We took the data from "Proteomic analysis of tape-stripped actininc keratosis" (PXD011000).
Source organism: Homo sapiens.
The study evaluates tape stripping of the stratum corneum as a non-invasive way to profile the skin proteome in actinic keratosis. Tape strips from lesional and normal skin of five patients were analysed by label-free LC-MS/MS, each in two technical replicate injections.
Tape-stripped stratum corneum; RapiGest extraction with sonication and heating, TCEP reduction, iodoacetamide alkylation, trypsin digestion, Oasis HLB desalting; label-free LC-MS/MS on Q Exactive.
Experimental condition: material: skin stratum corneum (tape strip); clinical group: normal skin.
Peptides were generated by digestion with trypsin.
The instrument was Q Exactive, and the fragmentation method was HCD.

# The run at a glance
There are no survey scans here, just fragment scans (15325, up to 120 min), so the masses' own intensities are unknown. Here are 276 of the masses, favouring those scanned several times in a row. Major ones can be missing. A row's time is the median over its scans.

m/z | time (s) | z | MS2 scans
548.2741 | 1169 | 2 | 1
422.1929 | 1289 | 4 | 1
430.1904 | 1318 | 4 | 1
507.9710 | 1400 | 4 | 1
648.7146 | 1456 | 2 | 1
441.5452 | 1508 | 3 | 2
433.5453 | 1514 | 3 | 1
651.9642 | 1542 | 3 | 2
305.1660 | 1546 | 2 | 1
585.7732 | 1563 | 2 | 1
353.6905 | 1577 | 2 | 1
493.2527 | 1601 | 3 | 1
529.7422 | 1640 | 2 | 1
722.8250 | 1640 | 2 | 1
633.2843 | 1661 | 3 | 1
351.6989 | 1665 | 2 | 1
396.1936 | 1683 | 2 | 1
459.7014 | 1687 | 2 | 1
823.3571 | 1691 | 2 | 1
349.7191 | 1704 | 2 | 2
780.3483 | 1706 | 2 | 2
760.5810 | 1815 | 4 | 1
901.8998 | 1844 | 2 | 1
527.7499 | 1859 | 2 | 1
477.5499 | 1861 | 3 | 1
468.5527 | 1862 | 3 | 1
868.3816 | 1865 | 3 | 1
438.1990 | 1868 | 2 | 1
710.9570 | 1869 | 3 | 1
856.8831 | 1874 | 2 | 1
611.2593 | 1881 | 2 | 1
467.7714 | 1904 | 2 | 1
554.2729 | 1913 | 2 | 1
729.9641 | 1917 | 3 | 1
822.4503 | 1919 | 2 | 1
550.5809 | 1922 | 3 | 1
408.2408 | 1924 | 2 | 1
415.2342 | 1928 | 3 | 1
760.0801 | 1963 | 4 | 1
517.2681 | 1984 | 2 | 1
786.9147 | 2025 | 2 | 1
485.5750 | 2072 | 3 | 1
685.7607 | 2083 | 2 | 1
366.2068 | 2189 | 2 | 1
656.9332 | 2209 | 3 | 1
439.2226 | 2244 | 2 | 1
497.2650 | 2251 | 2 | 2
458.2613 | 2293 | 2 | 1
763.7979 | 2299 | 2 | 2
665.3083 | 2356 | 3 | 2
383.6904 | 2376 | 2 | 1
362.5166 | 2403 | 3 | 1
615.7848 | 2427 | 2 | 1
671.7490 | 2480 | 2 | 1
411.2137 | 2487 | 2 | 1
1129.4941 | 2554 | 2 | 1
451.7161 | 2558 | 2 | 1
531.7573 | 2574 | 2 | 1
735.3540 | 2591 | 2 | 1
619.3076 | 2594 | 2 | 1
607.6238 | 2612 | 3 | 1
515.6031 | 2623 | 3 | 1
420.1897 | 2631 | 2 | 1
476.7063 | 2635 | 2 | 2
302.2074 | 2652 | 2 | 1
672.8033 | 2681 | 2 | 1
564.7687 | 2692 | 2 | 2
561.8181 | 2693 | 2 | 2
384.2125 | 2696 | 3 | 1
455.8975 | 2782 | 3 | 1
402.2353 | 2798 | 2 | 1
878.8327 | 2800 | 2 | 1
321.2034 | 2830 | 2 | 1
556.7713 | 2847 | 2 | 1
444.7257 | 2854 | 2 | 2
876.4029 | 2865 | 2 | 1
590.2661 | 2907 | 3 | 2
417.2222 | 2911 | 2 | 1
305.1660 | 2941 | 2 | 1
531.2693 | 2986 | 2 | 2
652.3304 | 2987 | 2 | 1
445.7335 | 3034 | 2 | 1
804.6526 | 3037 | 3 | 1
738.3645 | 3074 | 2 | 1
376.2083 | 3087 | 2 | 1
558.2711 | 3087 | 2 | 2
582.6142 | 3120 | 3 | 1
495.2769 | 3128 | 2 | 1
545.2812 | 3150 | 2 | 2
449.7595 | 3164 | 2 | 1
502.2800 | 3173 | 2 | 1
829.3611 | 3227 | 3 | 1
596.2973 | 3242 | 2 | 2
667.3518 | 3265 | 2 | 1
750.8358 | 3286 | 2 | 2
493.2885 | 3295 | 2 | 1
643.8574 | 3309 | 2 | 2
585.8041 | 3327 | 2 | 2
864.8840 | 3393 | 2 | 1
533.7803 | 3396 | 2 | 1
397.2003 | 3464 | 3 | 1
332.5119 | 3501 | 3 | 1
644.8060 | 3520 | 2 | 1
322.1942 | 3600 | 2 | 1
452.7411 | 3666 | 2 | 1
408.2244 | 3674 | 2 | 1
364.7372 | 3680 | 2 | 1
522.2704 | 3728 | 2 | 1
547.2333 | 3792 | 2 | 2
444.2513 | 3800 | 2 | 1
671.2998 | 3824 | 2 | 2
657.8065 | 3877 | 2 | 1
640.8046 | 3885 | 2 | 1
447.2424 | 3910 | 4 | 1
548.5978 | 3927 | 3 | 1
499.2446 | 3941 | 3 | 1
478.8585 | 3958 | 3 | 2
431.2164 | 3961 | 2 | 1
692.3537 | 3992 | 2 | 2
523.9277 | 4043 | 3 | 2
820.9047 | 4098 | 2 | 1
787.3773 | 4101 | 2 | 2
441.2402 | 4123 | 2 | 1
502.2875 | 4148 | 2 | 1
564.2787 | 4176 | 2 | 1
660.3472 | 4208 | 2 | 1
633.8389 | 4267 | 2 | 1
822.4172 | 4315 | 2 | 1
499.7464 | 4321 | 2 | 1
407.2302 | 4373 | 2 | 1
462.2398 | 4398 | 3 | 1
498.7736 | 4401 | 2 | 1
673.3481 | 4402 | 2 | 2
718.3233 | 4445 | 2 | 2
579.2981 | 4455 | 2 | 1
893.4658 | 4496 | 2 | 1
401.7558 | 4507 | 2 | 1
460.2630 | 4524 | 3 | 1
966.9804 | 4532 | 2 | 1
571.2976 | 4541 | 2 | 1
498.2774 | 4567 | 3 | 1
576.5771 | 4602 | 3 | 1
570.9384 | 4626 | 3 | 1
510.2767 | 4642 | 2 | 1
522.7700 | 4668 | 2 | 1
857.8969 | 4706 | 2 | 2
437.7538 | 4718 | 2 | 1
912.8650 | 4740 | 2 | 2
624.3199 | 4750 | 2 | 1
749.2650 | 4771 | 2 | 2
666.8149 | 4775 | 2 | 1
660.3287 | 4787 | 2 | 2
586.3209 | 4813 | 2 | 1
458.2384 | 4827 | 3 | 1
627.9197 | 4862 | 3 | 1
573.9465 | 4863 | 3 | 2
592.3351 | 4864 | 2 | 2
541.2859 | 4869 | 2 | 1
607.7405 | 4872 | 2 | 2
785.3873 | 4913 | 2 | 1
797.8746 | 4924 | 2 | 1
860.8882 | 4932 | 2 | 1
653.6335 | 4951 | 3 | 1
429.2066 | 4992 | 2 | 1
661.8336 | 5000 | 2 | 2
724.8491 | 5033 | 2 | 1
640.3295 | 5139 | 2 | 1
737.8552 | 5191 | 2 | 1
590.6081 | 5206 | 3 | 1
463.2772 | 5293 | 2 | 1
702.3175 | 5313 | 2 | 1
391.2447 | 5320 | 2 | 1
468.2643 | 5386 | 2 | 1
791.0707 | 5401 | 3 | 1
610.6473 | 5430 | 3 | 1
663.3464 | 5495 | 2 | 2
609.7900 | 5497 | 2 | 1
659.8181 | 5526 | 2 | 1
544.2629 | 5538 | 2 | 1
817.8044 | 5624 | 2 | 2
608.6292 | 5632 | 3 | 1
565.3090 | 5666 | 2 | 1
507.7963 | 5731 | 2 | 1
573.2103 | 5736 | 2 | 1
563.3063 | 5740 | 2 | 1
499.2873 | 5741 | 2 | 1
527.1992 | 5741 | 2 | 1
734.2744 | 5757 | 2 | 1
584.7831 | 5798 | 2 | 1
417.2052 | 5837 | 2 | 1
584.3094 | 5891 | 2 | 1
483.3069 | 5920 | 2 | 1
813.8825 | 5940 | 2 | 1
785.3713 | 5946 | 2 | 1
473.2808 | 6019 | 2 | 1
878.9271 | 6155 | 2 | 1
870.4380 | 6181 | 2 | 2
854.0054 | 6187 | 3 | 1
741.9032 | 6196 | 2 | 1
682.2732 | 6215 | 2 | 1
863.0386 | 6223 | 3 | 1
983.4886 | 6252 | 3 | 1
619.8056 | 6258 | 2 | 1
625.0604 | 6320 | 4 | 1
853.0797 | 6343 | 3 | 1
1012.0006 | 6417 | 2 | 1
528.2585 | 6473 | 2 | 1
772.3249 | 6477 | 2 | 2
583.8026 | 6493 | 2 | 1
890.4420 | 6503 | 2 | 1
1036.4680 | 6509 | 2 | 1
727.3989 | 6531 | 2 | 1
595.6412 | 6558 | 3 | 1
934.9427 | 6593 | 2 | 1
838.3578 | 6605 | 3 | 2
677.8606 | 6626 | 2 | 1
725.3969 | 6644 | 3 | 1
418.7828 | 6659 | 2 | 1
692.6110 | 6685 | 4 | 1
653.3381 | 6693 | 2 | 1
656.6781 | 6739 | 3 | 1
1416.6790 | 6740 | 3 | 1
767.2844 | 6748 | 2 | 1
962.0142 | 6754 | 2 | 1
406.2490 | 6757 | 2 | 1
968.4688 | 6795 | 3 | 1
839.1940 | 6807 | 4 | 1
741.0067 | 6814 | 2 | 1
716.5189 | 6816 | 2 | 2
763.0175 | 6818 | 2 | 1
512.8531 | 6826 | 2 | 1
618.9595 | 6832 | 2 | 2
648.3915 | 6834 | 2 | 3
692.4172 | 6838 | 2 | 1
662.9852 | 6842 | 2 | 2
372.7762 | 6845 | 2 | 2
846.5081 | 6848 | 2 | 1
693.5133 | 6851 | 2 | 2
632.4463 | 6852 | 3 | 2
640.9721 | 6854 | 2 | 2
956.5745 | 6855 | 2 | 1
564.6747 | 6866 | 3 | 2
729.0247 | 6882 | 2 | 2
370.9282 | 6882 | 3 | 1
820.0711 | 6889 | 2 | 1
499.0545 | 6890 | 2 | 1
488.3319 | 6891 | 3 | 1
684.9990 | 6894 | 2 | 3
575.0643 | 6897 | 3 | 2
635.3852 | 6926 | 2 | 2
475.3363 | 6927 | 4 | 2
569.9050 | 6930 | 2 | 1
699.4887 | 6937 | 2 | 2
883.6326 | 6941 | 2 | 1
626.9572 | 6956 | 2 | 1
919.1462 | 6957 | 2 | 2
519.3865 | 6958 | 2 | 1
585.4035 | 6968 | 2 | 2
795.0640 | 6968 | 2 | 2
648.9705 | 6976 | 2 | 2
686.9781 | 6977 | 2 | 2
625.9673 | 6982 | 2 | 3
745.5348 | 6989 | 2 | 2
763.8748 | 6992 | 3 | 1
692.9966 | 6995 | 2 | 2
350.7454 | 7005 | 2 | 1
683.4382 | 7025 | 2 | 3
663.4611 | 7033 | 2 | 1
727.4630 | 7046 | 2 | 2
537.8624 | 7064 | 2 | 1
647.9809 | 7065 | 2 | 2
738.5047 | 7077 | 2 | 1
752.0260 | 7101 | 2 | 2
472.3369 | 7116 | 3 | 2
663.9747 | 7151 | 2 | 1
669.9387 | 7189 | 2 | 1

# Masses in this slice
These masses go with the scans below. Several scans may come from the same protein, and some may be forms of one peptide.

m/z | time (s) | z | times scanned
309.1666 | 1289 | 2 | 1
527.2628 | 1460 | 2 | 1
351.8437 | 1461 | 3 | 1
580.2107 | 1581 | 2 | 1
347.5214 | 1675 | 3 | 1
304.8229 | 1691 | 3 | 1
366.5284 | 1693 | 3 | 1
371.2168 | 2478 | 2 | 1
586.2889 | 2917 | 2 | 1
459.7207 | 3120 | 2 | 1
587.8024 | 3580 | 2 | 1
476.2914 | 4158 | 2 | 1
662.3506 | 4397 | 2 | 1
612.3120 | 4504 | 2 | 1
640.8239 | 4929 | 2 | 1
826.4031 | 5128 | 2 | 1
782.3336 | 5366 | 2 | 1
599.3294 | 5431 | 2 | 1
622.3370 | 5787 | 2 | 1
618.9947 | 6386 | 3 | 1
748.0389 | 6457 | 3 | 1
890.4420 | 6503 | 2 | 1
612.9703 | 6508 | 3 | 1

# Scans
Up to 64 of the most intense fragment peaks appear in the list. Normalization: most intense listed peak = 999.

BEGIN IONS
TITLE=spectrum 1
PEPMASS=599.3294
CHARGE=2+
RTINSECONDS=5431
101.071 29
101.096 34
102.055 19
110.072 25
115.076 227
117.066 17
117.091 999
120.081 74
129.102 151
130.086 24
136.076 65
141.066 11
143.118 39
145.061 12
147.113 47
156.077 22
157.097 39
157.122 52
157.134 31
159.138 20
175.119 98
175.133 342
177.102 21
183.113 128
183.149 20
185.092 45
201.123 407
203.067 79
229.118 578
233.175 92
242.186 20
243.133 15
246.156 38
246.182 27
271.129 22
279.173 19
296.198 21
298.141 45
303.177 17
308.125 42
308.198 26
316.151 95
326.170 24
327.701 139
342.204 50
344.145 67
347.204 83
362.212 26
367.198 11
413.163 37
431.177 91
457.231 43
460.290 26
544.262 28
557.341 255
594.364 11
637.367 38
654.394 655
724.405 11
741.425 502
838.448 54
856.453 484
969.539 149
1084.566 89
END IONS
Peptide: LDIDSPPITAR
Probability correct: 99%
Protein: Pyruvate kinase PKM (PKM, P14618)
Peaks accounted for: int(SP-CO) = 157.10, y1 = 175.12, int(SP) = 185.09, a2 = 201.12, int(DS) = 203.07, b2 = 229.12, y2 = 246.16, y5 2+ = 279.17, int(IDS-H2O) = 298.14, int(PPI) = 308.20, int(IDS) = 316.15, y6 2+ = 327.70, b3 = 342.20, int(DID) = 344.15, y3 = 347.20, y7-H2O 2+ = 362.21, int(DIDS) = 431.18, b4 = 457.23, y4 = 460.29, b5 = 544.26, y5 = 557.34, y6-NH3 = 637.37, y6 = 654.39, y7-NH3 = 724.41, y7 = 741.43, y8-H2O = 838.45, y8 = 856.45, y9 = 969.54, y10 = 1084.57

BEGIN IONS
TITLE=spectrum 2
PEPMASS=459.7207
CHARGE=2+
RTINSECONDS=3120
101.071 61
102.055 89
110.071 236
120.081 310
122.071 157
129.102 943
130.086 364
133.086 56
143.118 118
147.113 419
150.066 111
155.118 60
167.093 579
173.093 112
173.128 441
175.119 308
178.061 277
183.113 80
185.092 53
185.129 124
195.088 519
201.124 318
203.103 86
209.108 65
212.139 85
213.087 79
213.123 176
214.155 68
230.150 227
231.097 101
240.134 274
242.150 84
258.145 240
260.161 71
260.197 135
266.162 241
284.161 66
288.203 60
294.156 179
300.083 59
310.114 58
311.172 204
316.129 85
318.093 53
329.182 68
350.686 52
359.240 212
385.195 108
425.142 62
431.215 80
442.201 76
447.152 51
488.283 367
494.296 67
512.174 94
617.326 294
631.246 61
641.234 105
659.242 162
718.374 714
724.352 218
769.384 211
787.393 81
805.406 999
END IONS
Peptide: GHDDSFLK
Probability correct: 99%
Protein: Alpha-2-macroglobulin-like protein 1 (A2ML1, A8K2U0)
Peaks accounted for: Imm-H = 110.07, Imm-F = 120.08, y1-H2O = 129.10, y1-NH3 = 130.09, y1 = 147.11, a2 = 167.09, b2 = 195.09, y2 = 260.20, int(DDS-H2O) = 300.08, b3 = 310.11, int(DDS) = 318.09, b4 = 425.14, y4 = 494.30, b5 = 512.17, a6 = 631.25, b6-H2O = 641.23, b6 = 659.24, y6 = 724.35

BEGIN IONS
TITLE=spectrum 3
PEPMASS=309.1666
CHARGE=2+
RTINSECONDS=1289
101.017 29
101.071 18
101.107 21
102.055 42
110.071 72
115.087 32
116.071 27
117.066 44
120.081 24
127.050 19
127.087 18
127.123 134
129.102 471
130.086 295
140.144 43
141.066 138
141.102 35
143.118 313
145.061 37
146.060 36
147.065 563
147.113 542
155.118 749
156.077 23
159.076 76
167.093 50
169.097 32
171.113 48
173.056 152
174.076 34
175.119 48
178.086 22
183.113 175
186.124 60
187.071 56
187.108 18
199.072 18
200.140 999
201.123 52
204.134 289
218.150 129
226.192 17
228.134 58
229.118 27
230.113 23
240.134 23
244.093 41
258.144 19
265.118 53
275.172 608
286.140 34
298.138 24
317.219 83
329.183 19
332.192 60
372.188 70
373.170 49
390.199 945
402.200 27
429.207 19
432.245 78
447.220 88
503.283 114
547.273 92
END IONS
Peptide: LGGEGGK
Probability correct: 50%
Close rivals: IGDGGAK - 10%; none of these - 40%
Different peptides fit this precursor.
Fragments explained for the first candidate: Imm-K = 101.11, Imm-E = 102.06, y1-H2O = 129.10, y1-NH3 = 130.09, a2 = 143.12, y1 = 147.11, int(GE-CO) = 159.08, b2 = 171.11, y2-H2O = 186.12, int(GE) = 187.07, y2-NH3 = 187.11, a3 = 200.14, y2 = 204.13, b3 = 228.13, int(GGE) = 244.09, y4-H2O = 372.19, y4-NH3 = 373.17, y4 = 390.20, y5-H2O = 429.21, y5 = 447.22

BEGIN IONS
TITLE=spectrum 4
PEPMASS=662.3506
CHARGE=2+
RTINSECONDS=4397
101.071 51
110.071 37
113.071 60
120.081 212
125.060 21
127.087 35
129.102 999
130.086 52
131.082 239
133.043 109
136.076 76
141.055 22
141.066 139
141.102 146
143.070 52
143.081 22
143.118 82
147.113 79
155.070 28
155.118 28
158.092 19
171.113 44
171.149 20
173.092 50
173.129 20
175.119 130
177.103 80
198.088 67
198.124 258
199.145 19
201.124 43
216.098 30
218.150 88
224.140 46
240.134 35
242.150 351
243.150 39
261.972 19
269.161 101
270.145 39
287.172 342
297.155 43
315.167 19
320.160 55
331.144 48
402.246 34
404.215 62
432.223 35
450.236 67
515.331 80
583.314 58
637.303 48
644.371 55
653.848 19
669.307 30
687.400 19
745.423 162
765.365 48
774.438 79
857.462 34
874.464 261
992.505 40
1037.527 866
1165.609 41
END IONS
Peptide: (+57.02)-TKYETELNLR
Probability correct: 80%
Close rivals: none of these - 20%
Protein: Keratin, type I cytoskeletal 14 (KRT14, P02533) (or a close relative), if the peptide is right
Peaks accounted for: a1 = 131.08, Imm-Y = 136.08, y1-NH3 = 158.09, y1 = 175.12, b2-H2O = 269.16, b2-NH3 = 270.15, b2 = 287.17, y3 = 402.25, b3-H2O = 432.22, b3 = 450.24, y4 = 515.33, y9 2+ = 583.31, y5 = 644.37, y6 = 745.42, y7 = 874.46, y8 = 1037.53

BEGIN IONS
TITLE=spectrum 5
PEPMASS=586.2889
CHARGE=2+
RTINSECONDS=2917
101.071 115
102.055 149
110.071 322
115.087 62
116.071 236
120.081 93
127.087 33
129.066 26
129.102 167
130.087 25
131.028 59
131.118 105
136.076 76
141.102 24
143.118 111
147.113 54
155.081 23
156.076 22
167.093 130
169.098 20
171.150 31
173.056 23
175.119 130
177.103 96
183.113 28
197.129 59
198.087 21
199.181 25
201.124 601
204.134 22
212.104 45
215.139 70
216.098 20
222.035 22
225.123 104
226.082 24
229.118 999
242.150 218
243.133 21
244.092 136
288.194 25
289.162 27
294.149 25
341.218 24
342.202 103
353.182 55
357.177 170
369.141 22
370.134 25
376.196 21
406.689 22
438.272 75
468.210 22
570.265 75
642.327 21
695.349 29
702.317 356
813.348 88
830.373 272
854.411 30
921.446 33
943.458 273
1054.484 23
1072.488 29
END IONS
Peptide: VELQDPNSNR
Probability correct: 99%
Protein: Alpha-2-macroglobulin-like protein 1 (A2ML1, A8K2U0)
Peaks accounted for: Imm-Q = 101.07, Imm-E = 102.06, y1 = 175.12, a2 = 201.12, int(PN) = 212.10, int(EL-CO) = 215.14, int(QD-CO) = 216.10, int(EL-H2O) = 225.12, b2 = 229.12, int(LQ) = 242.15, int(EL) = 243.13, int(QD) = 244.09, y2 = 289.16, y5 2+ = 294.15, b3 = 342.20, int(LQD) = 357.18, y3 = 376.20, y7-H2O 2+ = 406.69, y5-NH3 = 570.27, y6 = 702.32, y7-NH3 = 813.35, y7 = 830.37, y8 = 943.46, y9-H2O = 1054.48

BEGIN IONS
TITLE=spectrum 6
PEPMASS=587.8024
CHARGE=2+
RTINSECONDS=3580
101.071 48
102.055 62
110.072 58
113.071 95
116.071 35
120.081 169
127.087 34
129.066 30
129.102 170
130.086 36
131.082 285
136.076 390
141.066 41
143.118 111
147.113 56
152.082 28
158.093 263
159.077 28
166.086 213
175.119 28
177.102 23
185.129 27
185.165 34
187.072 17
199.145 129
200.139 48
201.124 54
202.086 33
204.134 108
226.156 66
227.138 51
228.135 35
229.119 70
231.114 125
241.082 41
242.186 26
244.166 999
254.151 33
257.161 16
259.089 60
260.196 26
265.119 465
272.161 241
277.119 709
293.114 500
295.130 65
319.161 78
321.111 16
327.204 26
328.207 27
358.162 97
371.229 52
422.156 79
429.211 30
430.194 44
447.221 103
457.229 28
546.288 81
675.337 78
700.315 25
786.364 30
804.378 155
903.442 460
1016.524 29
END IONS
Peptide: (+57.02)-TIVEEVQDGK
Probability correct: 85%
Close rivals: none of these - 15%
Protein: Keratin, type I cytoskeletal 17 (KRT17, Q04695) (or a close relative)
Peaks accounted for: Imm-Q = 101.07, Imm-E = 102.06, y1-H2O = 129.10, y1-NH3 = 130.09, a1 = 131.08, y1 = 147.11, b1 = 159.08, y2 = 204.13, a2 = 244.17, b2-H2O = 254.15, b2 = 272.16, y3 = 319.16, int(VEE) = 358.16, b3 = 371.23, y4-H2O = 429.21, y4-NH3 = 430.19, y4 = 447.22, int(VEEV) = 457.23, y5 = 546.29, y6 = 675.34, y7-H2O = 786.36, y7 = 804.38, y8 = 903.44, y9 = 1016.52

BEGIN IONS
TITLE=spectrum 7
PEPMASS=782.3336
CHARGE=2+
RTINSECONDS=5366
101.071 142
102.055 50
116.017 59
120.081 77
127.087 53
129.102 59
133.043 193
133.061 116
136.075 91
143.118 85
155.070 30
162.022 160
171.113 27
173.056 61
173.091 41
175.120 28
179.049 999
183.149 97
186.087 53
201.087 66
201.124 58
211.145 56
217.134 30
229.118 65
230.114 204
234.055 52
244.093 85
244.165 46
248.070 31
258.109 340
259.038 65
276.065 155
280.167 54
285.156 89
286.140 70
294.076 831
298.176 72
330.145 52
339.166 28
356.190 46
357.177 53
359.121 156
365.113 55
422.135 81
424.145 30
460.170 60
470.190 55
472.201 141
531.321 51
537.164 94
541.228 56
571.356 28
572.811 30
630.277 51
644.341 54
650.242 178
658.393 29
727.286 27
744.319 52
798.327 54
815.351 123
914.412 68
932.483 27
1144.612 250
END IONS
Peptide: AEGSDVANAVLDGADC(+57.02)
Probability correct: 99%
Protein: Pyruvate kinase PKM (PKM, P14618)
Peaks accounted for: Imm-E = 102.06, Imm-C(cam) = 133.04, int(VA-CO) = 143.12, int(VA) = 171.11, int(DG) = 173.06, a2 = 173.09, y1 = 179.05, int(AN) = 186.09, b2 = 201.09, int(LD-CO) = 201.12, int(LD) = 229.12, a3 = 230.11, int(DGA) = 244.09, b3 = 258.11, y2-H2O = 276.07, int(VAN) = 285.16, int(DVA) = 286.14, y2 = 294.08, int(LDGA) = 357.18, int(DGAD) = 359.12, y3 = 365.11, y4 = 422.14, b5 = 460.17, y5 = 537.16, b6-H2O = 541.23, b7 = 630.28, y6 = 650.24, b8-NH3 = 727.29, b8 = 744.32, b9-NH3 = 798.33, b9 = 815.35, b10 = 914.41

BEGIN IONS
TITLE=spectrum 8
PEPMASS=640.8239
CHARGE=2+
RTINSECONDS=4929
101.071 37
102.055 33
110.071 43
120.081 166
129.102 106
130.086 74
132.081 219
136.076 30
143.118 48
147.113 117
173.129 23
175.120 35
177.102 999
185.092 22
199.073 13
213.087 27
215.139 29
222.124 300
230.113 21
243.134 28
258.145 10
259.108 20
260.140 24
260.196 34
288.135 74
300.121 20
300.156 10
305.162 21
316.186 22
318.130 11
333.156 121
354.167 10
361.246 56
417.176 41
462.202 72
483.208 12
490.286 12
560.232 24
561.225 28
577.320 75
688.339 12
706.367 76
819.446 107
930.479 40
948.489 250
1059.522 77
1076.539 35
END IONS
Peptide: (+57.02)-FQELESETLK
Probability correct: 85%
Close rivals: none of these - 15%
Protein: Prostatic acid phosphatase (ACP3, P15309)
Peaks accounted for: Imm-Q = 101.07, Imm-E = 102.06, Imm-F = 120.08, y1-H2O = 129.10, y1-NH3 = 130.09, y1 = 147.11, a1 = 177.10, int(TL) = 215.14, int(EL) = 243.13, y2 = 260.20, int(SET-H2O) = 300.12, a2 = 305.16, int(SET) = 318.13, b2 = 333.16, y3 = 361.25, b3 = 462.20, y4 = 490.29, y5 = 577.32, y6 = 706.37, y7 = 819.45, y8-H2O = 930.48, y8 = 948.49, y9-NH3 = 1059.52, y9 = 1076.54

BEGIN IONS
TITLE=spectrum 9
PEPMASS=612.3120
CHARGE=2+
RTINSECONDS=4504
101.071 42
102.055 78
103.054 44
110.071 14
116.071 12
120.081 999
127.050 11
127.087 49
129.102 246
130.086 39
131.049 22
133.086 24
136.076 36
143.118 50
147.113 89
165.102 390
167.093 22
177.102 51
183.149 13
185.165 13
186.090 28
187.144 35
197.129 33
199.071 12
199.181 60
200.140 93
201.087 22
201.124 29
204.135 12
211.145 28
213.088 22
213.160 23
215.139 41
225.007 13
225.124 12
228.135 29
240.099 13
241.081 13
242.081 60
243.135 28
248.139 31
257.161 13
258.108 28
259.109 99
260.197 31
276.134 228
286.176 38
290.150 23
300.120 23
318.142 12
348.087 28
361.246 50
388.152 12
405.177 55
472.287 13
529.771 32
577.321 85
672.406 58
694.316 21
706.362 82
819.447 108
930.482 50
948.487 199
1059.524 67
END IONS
Against scan 8, the neutral mass is about 57.02 Da lighter. Shared peaks include that scan's y1, y2, y3, y5, y6, y7 and y8. Moved by the same mass: scan 8's b2 to 276.13, b3 to 405.18.
Peptide: FQELESETLK
Probability correct: 99%
Protein: Prostatic acid phosphatase (ACP3, P15309)
Peaks accounted for: Imm-Q = 101.07, Imm-E = 102.06, Imm-F = 120.08, y1-H2O = 129.10, y1-NH3 = 130.09, y1 = 147.11, int(TL-CO) = 187.14, int(TL-H2O) = 197.13, int(TL) = 215.14, int(EL-H2O) = 225.12, int(QE-H2O) = 240.10, int(EL) = 243.14, a2 = 248.14, int(QE) = 258.11, b2-NH3 = 259.11, y2 = 260.20, b2 = 276.13, y3 = 361.25, b3-NH3 = 388.15, b3 = 405.18, y9-H2O 2+ = 529.77, y5 = 577.32, y6 = 706.36, y7 = 819.45, y8-H2O = 930.48, y8 = 948.49, y9-NH3 = 1059.52

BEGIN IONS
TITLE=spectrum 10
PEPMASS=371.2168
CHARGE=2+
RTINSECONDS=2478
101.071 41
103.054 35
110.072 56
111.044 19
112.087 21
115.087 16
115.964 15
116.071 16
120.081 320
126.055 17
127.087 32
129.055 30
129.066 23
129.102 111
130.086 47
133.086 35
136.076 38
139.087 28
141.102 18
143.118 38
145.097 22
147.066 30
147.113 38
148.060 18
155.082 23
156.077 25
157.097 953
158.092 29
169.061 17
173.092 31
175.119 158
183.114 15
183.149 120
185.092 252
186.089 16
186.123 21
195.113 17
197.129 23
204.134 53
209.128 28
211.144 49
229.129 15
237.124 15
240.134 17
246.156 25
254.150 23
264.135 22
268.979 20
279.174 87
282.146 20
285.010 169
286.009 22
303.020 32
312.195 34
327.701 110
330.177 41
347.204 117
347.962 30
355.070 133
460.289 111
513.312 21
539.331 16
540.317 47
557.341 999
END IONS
Relative to scan 1, the neutral mass is about 456.23 Da lighter. The peaks in common include that scan's y1, y2, y3, y4, y5, y5 2+ and y6 2+.
Peptide: SPPITAR
Probability correct: 99%
Protein: Pyruvate kinase PKM (PKM, P14618)
Peaks accounted for: Imm-R-NH3 = 112.09, int(TA-CO) = 145.10, int(TA-H2O) = 155.08, a2 = 157.10, y1-NH3 = 158.09, int(TA) = 173.09, y1 = 175.12, int(PI-CO) = 183.15, b2 = 185.09, int(PP) = 195.11, int(PI) = 211.14, y2-NH3 = 229.13, y2 = 246.16, a3 = 254.15, b3-H2O = 264.14, y5 2+ = 279.17, b3 = 282.15, int(PIT) = 312.20, y6 2+ = 327.70, y3-NH3 = 330.18, y3 = 347.20, y4 = 460.29, y5-H2O = 539.33, y5-NH3 = 540.32, y5 = 557.34

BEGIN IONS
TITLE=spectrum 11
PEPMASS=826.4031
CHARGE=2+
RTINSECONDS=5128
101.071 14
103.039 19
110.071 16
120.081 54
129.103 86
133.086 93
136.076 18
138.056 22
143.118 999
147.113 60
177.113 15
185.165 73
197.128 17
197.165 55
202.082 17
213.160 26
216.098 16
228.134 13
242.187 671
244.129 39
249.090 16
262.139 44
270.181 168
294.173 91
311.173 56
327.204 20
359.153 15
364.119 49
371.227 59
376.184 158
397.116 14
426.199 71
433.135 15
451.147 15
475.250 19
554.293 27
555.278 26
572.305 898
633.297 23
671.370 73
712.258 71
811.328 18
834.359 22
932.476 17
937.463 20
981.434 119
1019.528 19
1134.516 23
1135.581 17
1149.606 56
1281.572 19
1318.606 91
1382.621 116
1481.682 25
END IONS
Peptide: (+57.02)-IVTM(+15.99)DSNFVPVNDK
Probability correct: 90%
Protein: Alpha-2-macroglobulin-like protein 1 (A2ML1, A8K2U0)
Peaks accounted for: Imm-F = 120.08, y1-H2O = 129.10, a1 = 143.12, y1 = 147.11, int(VP) = 197.13, int(SN) = 202.08, a2 = 242.19, y2-H2O = 244.13, int(TM(+15.99)) = 249.09, y2 = 262.14, b2 = 270.18, int(PVN) = 311.17, y3-NH3 = 359.15, int(TM(+15.99)D) = 364.12, b3 = 371.23, y3 = 376.18, int(PVND) = 426.20, int(TM(+15.99)DS) = 451.15, y4 = 475.25, y5-H2O = 554.29, y5-NH3 = 555.28, y5 = 572.31, b5 = 633.30, y6 = 671.37, b7 = 834.36, y8 = 932.48, b8 = 981.43, y9 = 1019.53, y11 = 1281.57, y12 = 1382.62, y13 = 1481.68

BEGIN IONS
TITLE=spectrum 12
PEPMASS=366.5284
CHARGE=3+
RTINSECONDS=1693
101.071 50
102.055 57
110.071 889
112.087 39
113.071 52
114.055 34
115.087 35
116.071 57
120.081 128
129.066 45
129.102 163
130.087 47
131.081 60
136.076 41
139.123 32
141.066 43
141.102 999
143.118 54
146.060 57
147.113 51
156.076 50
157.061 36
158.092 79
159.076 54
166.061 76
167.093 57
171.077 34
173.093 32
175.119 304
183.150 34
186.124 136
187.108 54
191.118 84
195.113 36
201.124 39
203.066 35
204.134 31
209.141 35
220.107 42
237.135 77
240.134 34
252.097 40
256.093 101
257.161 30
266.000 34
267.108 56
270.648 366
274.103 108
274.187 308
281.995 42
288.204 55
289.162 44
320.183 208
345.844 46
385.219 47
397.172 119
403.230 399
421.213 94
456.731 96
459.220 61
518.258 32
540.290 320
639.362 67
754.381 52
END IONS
Peptide: (+57.02)-KASDVHEVR
Probability correct: 70%
Close rivals: K(+57.02)ASDVHEVR - 15%; none of these - 15%
The doubt is over which residue is modified.
Protein: Pyruvate kinase PKM (PKM, P14618)
Fragments explained for the first candidate: Imm-E = 102.06, Imm-H = 110.07, Imm-R-NH3 = 112.09, b2-H2O 2+ = 120.08, int(AS-CO) = 131.08, int(AS-H2O) = 141.07, y1-NH3 = 158.09, int(AS) = 159.08, y1 = 175.12, b1 = 186.12, int(SD) = 203.07, int(VH-CO) = 209.14, int(VH) = 237.14, b2-NH3 = 240.13, int(ASD-H2O) = 256.09, b2 = 257.16, int(HE) = 267.11, y4 2+ = 270.65, int(ASD) = 274.10, y2 = 274.19, y5 2+ = 320.18, y3-H2O = 385.22, y3 = 403.23, y7 2+ = 421.21, y8 2+ = 456.73, b4 = 459.22, y4 = 540.29, y5 = 639.36, y6 = 754.38

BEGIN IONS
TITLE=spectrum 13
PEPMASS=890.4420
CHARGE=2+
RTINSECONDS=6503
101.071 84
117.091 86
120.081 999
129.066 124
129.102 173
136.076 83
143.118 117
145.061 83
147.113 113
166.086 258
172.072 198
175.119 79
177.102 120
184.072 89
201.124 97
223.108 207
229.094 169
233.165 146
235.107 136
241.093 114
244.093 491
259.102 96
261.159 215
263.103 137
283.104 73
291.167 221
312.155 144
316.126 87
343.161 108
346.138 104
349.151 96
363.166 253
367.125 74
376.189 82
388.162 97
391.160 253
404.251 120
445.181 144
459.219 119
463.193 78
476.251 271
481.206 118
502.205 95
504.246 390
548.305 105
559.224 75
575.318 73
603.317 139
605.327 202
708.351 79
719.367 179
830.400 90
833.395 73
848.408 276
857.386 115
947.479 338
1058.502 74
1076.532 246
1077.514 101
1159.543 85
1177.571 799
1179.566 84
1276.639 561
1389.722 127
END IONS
Peptide: GADFLVTEVENGGSLGSK
Probability correct: 99%
Protein: Pyruvate kinase PKM (PKM, P14618)
Peaks accounted for: a2 = 101.07, Imm-F = 120.08, b2 = 129.07, y1-H2O = 129.10, int(GS) = 145.06, y1 = 147.11, int(NG) = 172.07, int(VT) = 201.12, int(NGG) = 229.09, int(FL-CO) = 233.17, int(DF-CO) = 235.11, b3 = 244.09, int(FL) = 261.16, int(DF) = 263.10, y3 = 291.17, int(NGGS) = 316.13, int(VEN) = 343.16, a4 = 363.17, int(DFL) = 376.19, b4 = 391.16, y4 = 404.25, a5 = 476.25, b5 = 504.25, y6 = 548.31, a6 = 575.32, b6 = 603.32, y7 = 605.33, y8 = 719.37, y9-H2O = 830.40, y9 = 848.41, y10 = 947.48, y11-H2O = 1058.50, y11 = 1076.53, y12 = 1177.57, y13 = 1276.64, y14 = 1389.72

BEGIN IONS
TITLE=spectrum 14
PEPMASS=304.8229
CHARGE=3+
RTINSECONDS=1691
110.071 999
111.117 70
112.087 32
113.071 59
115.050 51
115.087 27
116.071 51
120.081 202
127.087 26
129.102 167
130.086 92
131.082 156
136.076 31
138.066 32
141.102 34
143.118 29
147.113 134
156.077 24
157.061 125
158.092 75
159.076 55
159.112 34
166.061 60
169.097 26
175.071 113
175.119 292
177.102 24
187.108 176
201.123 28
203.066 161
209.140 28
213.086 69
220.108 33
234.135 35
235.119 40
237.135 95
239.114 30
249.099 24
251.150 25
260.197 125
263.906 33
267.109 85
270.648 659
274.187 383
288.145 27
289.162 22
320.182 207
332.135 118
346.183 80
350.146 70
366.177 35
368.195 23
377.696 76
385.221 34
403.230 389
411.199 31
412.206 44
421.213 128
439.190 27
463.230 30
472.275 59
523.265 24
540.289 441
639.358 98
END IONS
Peptide: ASDVHEVR
Probability correct: 99%
Protein: Pyruvate kinase PKM (PKM, P14618)
Peaks accounted for: Imm-H = 110.07, Imm-R-NH3 = 112.09, a2 = 131.08, y1-NH3 = 158.09, b2 = 159.08, int(SD-CO) = 175.07, y1 = 175.12, int(SD) = 203.07, int(VH-CO) = 209.14, int(VH) = 237.14, int(HE-CO) = 239.11, int(HE-H2O) = 249.10, int(HE) = 267.11, y4 2+ = 270.65, y2 = 274.19, y5 2+ = 320.18, int(VHE) = 366.18, y6 2+ = 377.70, y3-H2O = 385.22, y3 = 403.23, y7-H2O 2+ = 412.21, y7 2+ = 421.21, int(SDVH) = 439.19, y4-NH3 = 523.27, y4 = 540.29, y5 = 639.36

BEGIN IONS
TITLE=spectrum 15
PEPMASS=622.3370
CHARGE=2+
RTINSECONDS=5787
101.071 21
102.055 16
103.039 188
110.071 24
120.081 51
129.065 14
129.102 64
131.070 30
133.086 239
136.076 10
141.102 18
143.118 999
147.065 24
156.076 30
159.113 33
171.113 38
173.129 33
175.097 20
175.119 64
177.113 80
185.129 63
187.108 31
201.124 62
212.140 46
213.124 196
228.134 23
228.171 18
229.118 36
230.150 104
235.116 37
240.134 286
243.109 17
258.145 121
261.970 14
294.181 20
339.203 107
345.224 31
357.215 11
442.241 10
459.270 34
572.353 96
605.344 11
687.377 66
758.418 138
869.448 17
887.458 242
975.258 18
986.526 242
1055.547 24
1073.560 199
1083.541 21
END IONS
Peptide: (+57.02)-LSVEADINGLR
Probability correct: 85%
Close rivals: none of these - 15%
Protein: Keratin, type I cytoskeletal 17 (KRT17, Q04695) (or a close relative)
Peaks accounted for: Imm-E = 102.06, a1 = 143.12, int(SV-CO) = 159.11, b1 = 171.11, y1 = 175.12, int(SV) = 187.11, int(VE-CO) = 201.12, int(IN) = 228.13, int(VE) = 229.12, a2 = 230.15, b2-H2O = 240.13, b2 = 258.15, b3-H2O = 339.20, y3 = 345.22, b3 = 357.22, y4-NH3 = 442.24, y4 = 459.27, y5 = 572.35, y6 = 687.38, y7 = 758.42, y8-H2O = 869.45, y8 = 887.46, y9 = 986.53, y10-H2O = 1055.55, y10 = 1073.56

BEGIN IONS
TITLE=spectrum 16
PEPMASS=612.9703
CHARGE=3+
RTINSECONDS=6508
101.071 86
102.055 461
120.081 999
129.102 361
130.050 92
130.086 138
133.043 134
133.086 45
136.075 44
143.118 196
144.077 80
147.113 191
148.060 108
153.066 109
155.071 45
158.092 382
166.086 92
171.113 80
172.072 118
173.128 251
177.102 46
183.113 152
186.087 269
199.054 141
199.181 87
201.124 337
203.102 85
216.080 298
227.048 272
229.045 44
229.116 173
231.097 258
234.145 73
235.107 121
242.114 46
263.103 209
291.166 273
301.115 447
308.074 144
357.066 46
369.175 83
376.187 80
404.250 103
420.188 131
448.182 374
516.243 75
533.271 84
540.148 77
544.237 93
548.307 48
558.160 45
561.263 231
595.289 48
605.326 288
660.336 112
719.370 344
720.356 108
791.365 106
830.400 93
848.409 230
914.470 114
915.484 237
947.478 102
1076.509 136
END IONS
Relative to scan 13, the neutral mass is about 57.02 Da heavier. Shared peaks include scan 13's y1, y3, y4, y6, y7, y8, y9 and y10. Shifted by that mass: that scan's b2 to 186.09, b3 to 301.12, b4 to 448.18, b5 to 561.26, b6 to 660.34.
Peptide: (+57.02)-GADFLVTEVENGGSLGSK
Probability correct: 75%
Close rivals: none of these - 25%
Protein: Pyruvate kinase PKM (PKM, P14618), if the peptide is right
Peaks accounted for: Imm-E = 102.06, Imm-F = 120.08, y1-H2O = 129.10, y1-NH3 = 130.09, int(LG-CO) = 143.12, int(NG-CO) = 144.08, y1 = 147.11, a2 = 158.09, int(LG) = 171.11, int(NG) = 172.07, int(VT-CO) = 173.13, int(VT-H2O) = 183.11, b2 = 186.09, int(VT) = 201.12, int(TE-CO) = 203.10, int(EV) = 229.12, int(TE) = 231.10, y2 = 234.15, int(DF-CO) = 235.11, int(DF) = 263.10, y3 = 291.17, b3 = 301.12, int(DFL) = 376.19, y4 = 404.25, a4 = 420.19, b4 = 448.18, a5 = 533.27, y6 = 548.31, b5 = 561.26, y7 = 605.33, b6 = 660.34, y8 = 719.37, y9-H2O = 830.40, y9 = 848.41, y10 = 947.48

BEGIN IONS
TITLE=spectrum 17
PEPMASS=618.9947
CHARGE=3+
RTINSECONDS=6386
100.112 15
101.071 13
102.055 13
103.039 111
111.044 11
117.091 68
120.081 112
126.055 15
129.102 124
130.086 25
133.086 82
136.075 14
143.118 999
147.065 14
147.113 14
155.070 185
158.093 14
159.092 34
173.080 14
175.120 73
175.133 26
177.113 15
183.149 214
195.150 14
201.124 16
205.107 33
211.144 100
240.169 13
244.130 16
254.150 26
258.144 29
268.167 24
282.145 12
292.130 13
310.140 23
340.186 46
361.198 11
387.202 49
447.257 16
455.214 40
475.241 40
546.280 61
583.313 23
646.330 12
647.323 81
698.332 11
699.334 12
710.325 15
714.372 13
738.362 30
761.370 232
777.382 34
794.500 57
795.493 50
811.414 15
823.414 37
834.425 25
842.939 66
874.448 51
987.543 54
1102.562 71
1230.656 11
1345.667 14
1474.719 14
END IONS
Peptide: (+57.02)-IPIEDKDLINTANWR
Probability correct: 90%
Protein: Desmocollin-3 (DSC3, Q14574)
Peaks accounted for: Imm-E = 102.06, a1 = 143.12, y1-NH3 = 158.09, Imm-W = 159.09, y1 = 175.12, int(PI-CO) = 183.15, int(PI) = 211.14, a2 = 240.17, int(DK) = 244.13, b2 = 268.17, int(PIE) = 340.19, y2 = 361.20, int(PIED) = 455.21, y3 = 475.24, y4 = 546.28, int(PIEDK) = 583.31, y5 = 647.32, int(PIEDKD) = 698.33, y6 = 761.37, y14-NH3 2+ = 834.43, y14 2+ = 842.94, y7 = 874.45, y8 = 987.54, y9 = 1102.56, y10 = 1230.66, y11 = 1345.67, y12 = 1474.72

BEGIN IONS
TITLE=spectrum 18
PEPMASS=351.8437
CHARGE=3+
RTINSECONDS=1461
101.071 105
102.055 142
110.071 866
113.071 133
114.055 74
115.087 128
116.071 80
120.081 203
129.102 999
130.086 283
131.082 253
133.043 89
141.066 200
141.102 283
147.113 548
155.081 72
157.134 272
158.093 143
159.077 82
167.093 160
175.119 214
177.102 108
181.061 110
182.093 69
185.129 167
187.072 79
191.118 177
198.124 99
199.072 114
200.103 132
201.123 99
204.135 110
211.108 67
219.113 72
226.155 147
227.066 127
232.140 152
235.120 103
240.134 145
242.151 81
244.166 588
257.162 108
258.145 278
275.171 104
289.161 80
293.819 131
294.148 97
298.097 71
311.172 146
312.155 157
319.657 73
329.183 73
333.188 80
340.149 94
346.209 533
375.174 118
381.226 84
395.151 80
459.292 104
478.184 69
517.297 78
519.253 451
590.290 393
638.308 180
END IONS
Peptide: (+57.02)-TKEPC(+57.02)HPK
Probability correct: 85%
Close rivals: none of these - 15%
Protein: Cornifin-A (SPRR1A, P35321) (or a close relative)
Peaks accounted for: Imm-E = 102.06, Imm-H = 110.07, y1-H2O = 129.10, y1-NH3 = 130.09, a1 = 131.08, Imm-C(cam) = 133.04, y1 = 147.11, b1 = 159.08, y3 2+ = 191.12, y2-H2O = 226.16, y2 = 244.17, y5 2+ = 319.66, y6-H2O 2+ = 375.17, y3 = 381.23, int(PC(+57.02)H) = 395.15, y5 = 638.31

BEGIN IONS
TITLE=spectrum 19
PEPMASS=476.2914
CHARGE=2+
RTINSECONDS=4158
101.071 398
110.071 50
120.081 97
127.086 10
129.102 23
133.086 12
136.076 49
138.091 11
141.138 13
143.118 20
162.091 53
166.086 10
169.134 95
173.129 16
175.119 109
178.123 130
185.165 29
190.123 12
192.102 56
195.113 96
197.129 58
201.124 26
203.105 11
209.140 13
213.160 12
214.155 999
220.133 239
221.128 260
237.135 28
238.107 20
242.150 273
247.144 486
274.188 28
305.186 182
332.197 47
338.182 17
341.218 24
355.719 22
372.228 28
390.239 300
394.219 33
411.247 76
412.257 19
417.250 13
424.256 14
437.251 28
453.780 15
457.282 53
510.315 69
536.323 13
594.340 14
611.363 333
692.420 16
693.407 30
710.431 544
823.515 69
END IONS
Peptide: (+57.02)-ALVTVHVR
Probability correct: 75%
Close rivals: none of these - 25%
Protein: Desmocollin-3 (DSC3, Q14574), if the peptide is right
Peaks accounted for: a1 = 101.07, Imm-H = 110.07, int(VT-CO) = 173.13, y1 = 175.12, int(LV-CO) = 185.17, int(VT) = 201.12, int(VH-CO) = 209.14, int(LV) = 213.16, a2 = 214.16, int(VH) = 237.14, b2 = 242.15, y2 = 274.19, int(TVH) = 338.18, b3 = 341.22, y6 2+ = 355.72, y3-NH3 = 394.22, y3 = 411.25, y7 2+ = 412.26, b4-H2O = 424.26, int(VTVH) = 437.25, y4 = 510.32, y5-NH3 = 594.34, y5 = 611.36, y6-H2O = 692.42, y6-NH3 = 693.41, y6 = 710.43, y7 = 823.52

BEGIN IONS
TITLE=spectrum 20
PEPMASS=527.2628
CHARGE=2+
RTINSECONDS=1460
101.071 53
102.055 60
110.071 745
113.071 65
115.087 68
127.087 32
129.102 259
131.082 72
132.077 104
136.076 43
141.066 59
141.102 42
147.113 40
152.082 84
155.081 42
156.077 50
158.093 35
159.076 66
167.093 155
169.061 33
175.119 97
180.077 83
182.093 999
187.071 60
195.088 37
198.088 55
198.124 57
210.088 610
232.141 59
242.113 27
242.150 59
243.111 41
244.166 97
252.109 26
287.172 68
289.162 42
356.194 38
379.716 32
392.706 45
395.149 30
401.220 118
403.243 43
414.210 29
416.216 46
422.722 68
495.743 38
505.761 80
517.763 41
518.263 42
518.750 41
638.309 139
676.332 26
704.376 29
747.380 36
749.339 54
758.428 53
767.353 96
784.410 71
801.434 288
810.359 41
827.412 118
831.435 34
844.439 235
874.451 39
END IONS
Peptide: (+57.02)-TKEPC(+57.02)HPK
Probability correct: 45%
Close rivals: none of these - 55%
Protein: Cornifin-A (SPRR1A, P35321) (or a close relative), if the peptide is right
Peaks accounted for: Imm-E = 102.06, Imm-H = 110.07, y1-H2O = 129.10, a1 = 131.08, y1 = 147.11, b1 = 159.08, y2 = 244.17, b2 = 287.17, int(PC(+57.02)H) = 395.15, b3 = 416.22, precursor-NH3 2+ = 518.75, y5 = 638.31, y6-H2O = 749.34, y6 = 767.35, b6 = 810.36

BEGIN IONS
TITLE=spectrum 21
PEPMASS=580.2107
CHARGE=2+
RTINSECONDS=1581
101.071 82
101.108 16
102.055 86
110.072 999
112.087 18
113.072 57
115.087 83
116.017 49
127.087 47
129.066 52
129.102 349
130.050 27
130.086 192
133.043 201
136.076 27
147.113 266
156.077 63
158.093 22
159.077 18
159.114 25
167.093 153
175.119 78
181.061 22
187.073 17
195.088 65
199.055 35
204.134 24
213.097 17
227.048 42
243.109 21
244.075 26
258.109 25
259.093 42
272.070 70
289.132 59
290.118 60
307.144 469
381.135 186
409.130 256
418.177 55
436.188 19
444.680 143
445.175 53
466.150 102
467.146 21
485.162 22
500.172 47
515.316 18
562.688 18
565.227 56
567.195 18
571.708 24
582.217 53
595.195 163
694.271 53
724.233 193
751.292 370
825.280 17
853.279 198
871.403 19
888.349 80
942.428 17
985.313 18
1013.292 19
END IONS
Peptide: C(+57.02)Q(-17.03)HGEEEC(+57.02)K
Probability correct: 90%
Protein: Gamma-interferon-inducible lysosomal thiol reductase (IFI30, P13284)
Peaks accounted for: Imm-K = 101.11, Imm-E = 102.06, Imm-H = 110.07, y1-H2O = 129.10, y1-NH3 = 130.09, a1 = 133.04, y1 = 147.11, int(GE-CO) = 159.08, int(HG-CO) = 167.09, int(GE) = 187.07, int(HG) = 195.09, a2 = 244.08, int(EE) = 259.09, b2 = 272.07, y2-H2O = 289.13, y2-NH3 = 290.12, y2 = 307.14, a3 = 381.14, b3 = 409.13, y3-H2O = 418.18, y3 = 436.19, y7 2+ = 444.68, b4 = 466.15, y4 = 565.23, a5 = 567.20, b5 = 595.20, y5 = 694.27, b6 = 724.23, y6 = 751.29, a7 = 825.28, b7 = 853.28, y7 = 888.35

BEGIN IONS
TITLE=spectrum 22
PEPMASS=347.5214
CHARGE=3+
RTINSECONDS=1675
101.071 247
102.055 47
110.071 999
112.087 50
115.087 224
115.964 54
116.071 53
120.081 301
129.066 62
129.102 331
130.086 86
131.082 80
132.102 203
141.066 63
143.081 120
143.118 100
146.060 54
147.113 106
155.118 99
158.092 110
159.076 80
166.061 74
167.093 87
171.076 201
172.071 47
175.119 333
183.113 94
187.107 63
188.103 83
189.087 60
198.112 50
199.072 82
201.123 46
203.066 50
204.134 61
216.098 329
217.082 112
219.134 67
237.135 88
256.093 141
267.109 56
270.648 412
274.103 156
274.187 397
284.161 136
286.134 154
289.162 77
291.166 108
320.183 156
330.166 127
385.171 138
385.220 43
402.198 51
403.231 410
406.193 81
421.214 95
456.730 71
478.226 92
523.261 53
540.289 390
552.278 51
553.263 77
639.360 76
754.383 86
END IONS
Against scan 14, the neutral mass is about 128.10 Da heavier. Recurring here: that scan's y1, y2, y3, y4, y4 2+, y5, y5 2+ and y7 2+.
Peptide: KASDVHEVR
Probability correct: 99%
Protein: Pyruvate kinase PKM (PKM, P14618)
Peaks accounted for: Imm-E = 102.06, Imm-H = 110.07, Imm-R-NH3 = 112.09, int(AS-CO) = 131.08, int(AS-H2O) = 141.07, y1-NH3 = 158.09, int(AS) = 159.08, y1 = 175.12, b2-NH3 = 183.11, int(SD) = 203.07, int(VH) = 237.14, int(ASD-H2O) = 256.09, int(HE) = 267.11, y4 2+ = 270.65, int(ASD) = 274.10, y2 = 274.19, y5 2+ = 320.18, b4-NH3 = 385.17, y3-H2O = 385.22, b4 = 402.20, y3 = 403.23, y7 2+ = 421.21, y8 2+ = 456.73, y4-NH3 = 523.26, y4 = 540.29, y5 = 639.36, y6 = 754.38

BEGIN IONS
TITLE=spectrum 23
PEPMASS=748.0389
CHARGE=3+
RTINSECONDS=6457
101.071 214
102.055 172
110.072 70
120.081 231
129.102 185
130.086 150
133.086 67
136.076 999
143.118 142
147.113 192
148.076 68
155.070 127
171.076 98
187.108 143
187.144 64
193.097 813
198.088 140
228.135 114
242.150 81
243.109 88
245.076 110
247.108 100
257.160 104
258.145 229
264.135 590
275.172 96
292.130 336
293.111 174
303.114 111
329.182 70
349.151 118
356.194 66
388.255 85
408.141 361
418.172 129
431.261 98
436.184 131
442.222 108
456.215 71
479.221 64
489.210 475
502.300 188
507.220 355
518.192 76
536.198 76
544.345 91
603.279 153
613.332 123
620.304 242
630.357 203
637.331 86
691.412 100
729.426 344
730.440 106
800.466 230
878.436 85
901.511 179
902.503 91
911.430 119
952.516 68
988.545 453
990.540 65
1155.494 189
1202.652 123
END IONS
Peptide: (+57.02)-YAGSALQYEDVSTAVQNLQK
Probability correct: 75%
Close rivals: none of these - 25%
Protein: Vacuolar protein sorting-associated protein VTA1 homolog (VTA1, Q9NP79), if the peptide is right
Peaks accounted for: Imm-Q = 101.07, Imm-E = 102.06, y1-H2O = 129.10, y1-NH3 = 130.09, Imm-Y = 136.08, y1 = 147.11, int(VS) = 187.11, a1 = 193.10, int(VQ) = 228.14, int(LQ) = 242.15, int(QN) = 243.11, int(ED) = 245.08, y2-H2O = 257.16, y2-NH3 = 258.15, a2 = 264.14, y2 = 275.17, b2 = 292.13, int(GSAL) = 329.18, b3 = 349.15, int(QNL) = 356.19, y3 = 388.26, int(YED) = 408.14, b4-H2O = 418.17, b4 = 436.18, b5-H2O = 489.21, y4 = 502.30, b5 = 507.22, int(QYED) = 536.20, y5-NH3 = 613.33, b6 = 620.30, y5 = 630.36, y6 = 729.43, y7 = 800.47, y8 = 901.51, b8 = 911.43, y9 = 988.55, b10 = 1155.49

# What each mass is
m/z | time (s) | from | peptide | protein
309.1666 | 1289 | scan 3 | LGGEGGK (uncertain) | -
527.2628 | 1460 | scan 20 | (+57.02)-TKEPC(+57.02)HPK (only a guess) | SPRR1A (or a close relative), if the peptide is right
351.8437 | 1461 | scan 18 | (+57.02)-TKEPC(+57.02)HPK | SPRR1A (or a close relative)
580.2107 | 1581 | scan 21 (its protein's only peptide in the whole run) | C(+57.02)Q(-17.03)HGEEEC(+57.02)K | IFI30 (rests on one peptide)
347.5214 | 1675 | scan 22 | KASDVHEVR | PKM
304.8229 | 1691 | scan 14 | ASDVHEVR | PKM
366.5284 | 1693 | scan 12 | (+57.02)-KASDVHEVR (site uncertain) | PKM
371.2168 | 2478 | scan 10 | SPPITAR | PKM
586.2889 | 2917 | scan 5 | VELQDPNSNR | A2ML1
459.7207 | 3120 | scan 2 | GHDDSFLK | A2ML1
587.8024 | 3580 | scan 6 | (+57.02)-TIVEEVQDGK | KRT17 (or a close relative)
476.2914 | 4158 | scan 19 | (+57.02)-ALVTVHVR (uncertain) | DSC3, if the peptide is right
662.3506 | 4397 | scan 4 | (+57.02)-TKYETELNLR (uncertain) | KRT14 (or a close relative), if the peptide is right
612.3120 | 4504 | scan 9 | FQELESETLK | ACP3
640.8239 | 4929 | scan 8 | (+57.02)-FQELESETLK | ACP3
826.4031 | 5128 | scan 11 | (+57.02)-IVTM(+15.99)DSNFVPVNDK | A2ML1
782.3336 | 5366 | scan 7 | AEGSDVANAVLDGADC(+57.02) | PKM
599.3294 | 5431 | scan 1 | LDIDSPPITAR | PKM
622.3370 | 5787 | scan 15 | (+57.02)-LSVEADINGLR | KRT17 (or a close relative)
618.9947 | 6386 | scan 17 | (+57.02)-IPIEDKDLINTANWR | DSC3
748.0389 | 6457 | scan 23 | (+57.02)-YAGSALQYEDVSTAVQNLQK (uncertain) | VTA1, if the peptide is right
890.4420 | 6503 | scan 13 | GADFLVTEVENGGSLGSK | PKM
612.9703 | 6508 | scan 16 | (+57.02)-GADFLVTEVENGGSLGSK (uncertain) | PKM, if the peptide is right

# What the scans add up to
- Scans 1, 7, 10, 12, 13, 14 and 22: 6 peptides of Pyruvate kinase PKM (PKM, P14618). These scans cover residues 33-43, 189-206, 247-255 and 343-358 of its 531 residues. Scan 16 may belong here too.
- Scans 2, 5 and 11: 3 peptides of Alpha-2-macroglobulin-like protein 1 (A2ML1, A8K2U0). These scans cover residues 141-154, 158-167 and 365-372 of its 1454 residues.
- Scans 6 and 15: 2 peptides of Keratin, type I cytoskeletal 17 (KRT17, Q04695). These scans cover residues 181-191 and 410-419 of its 432 residues.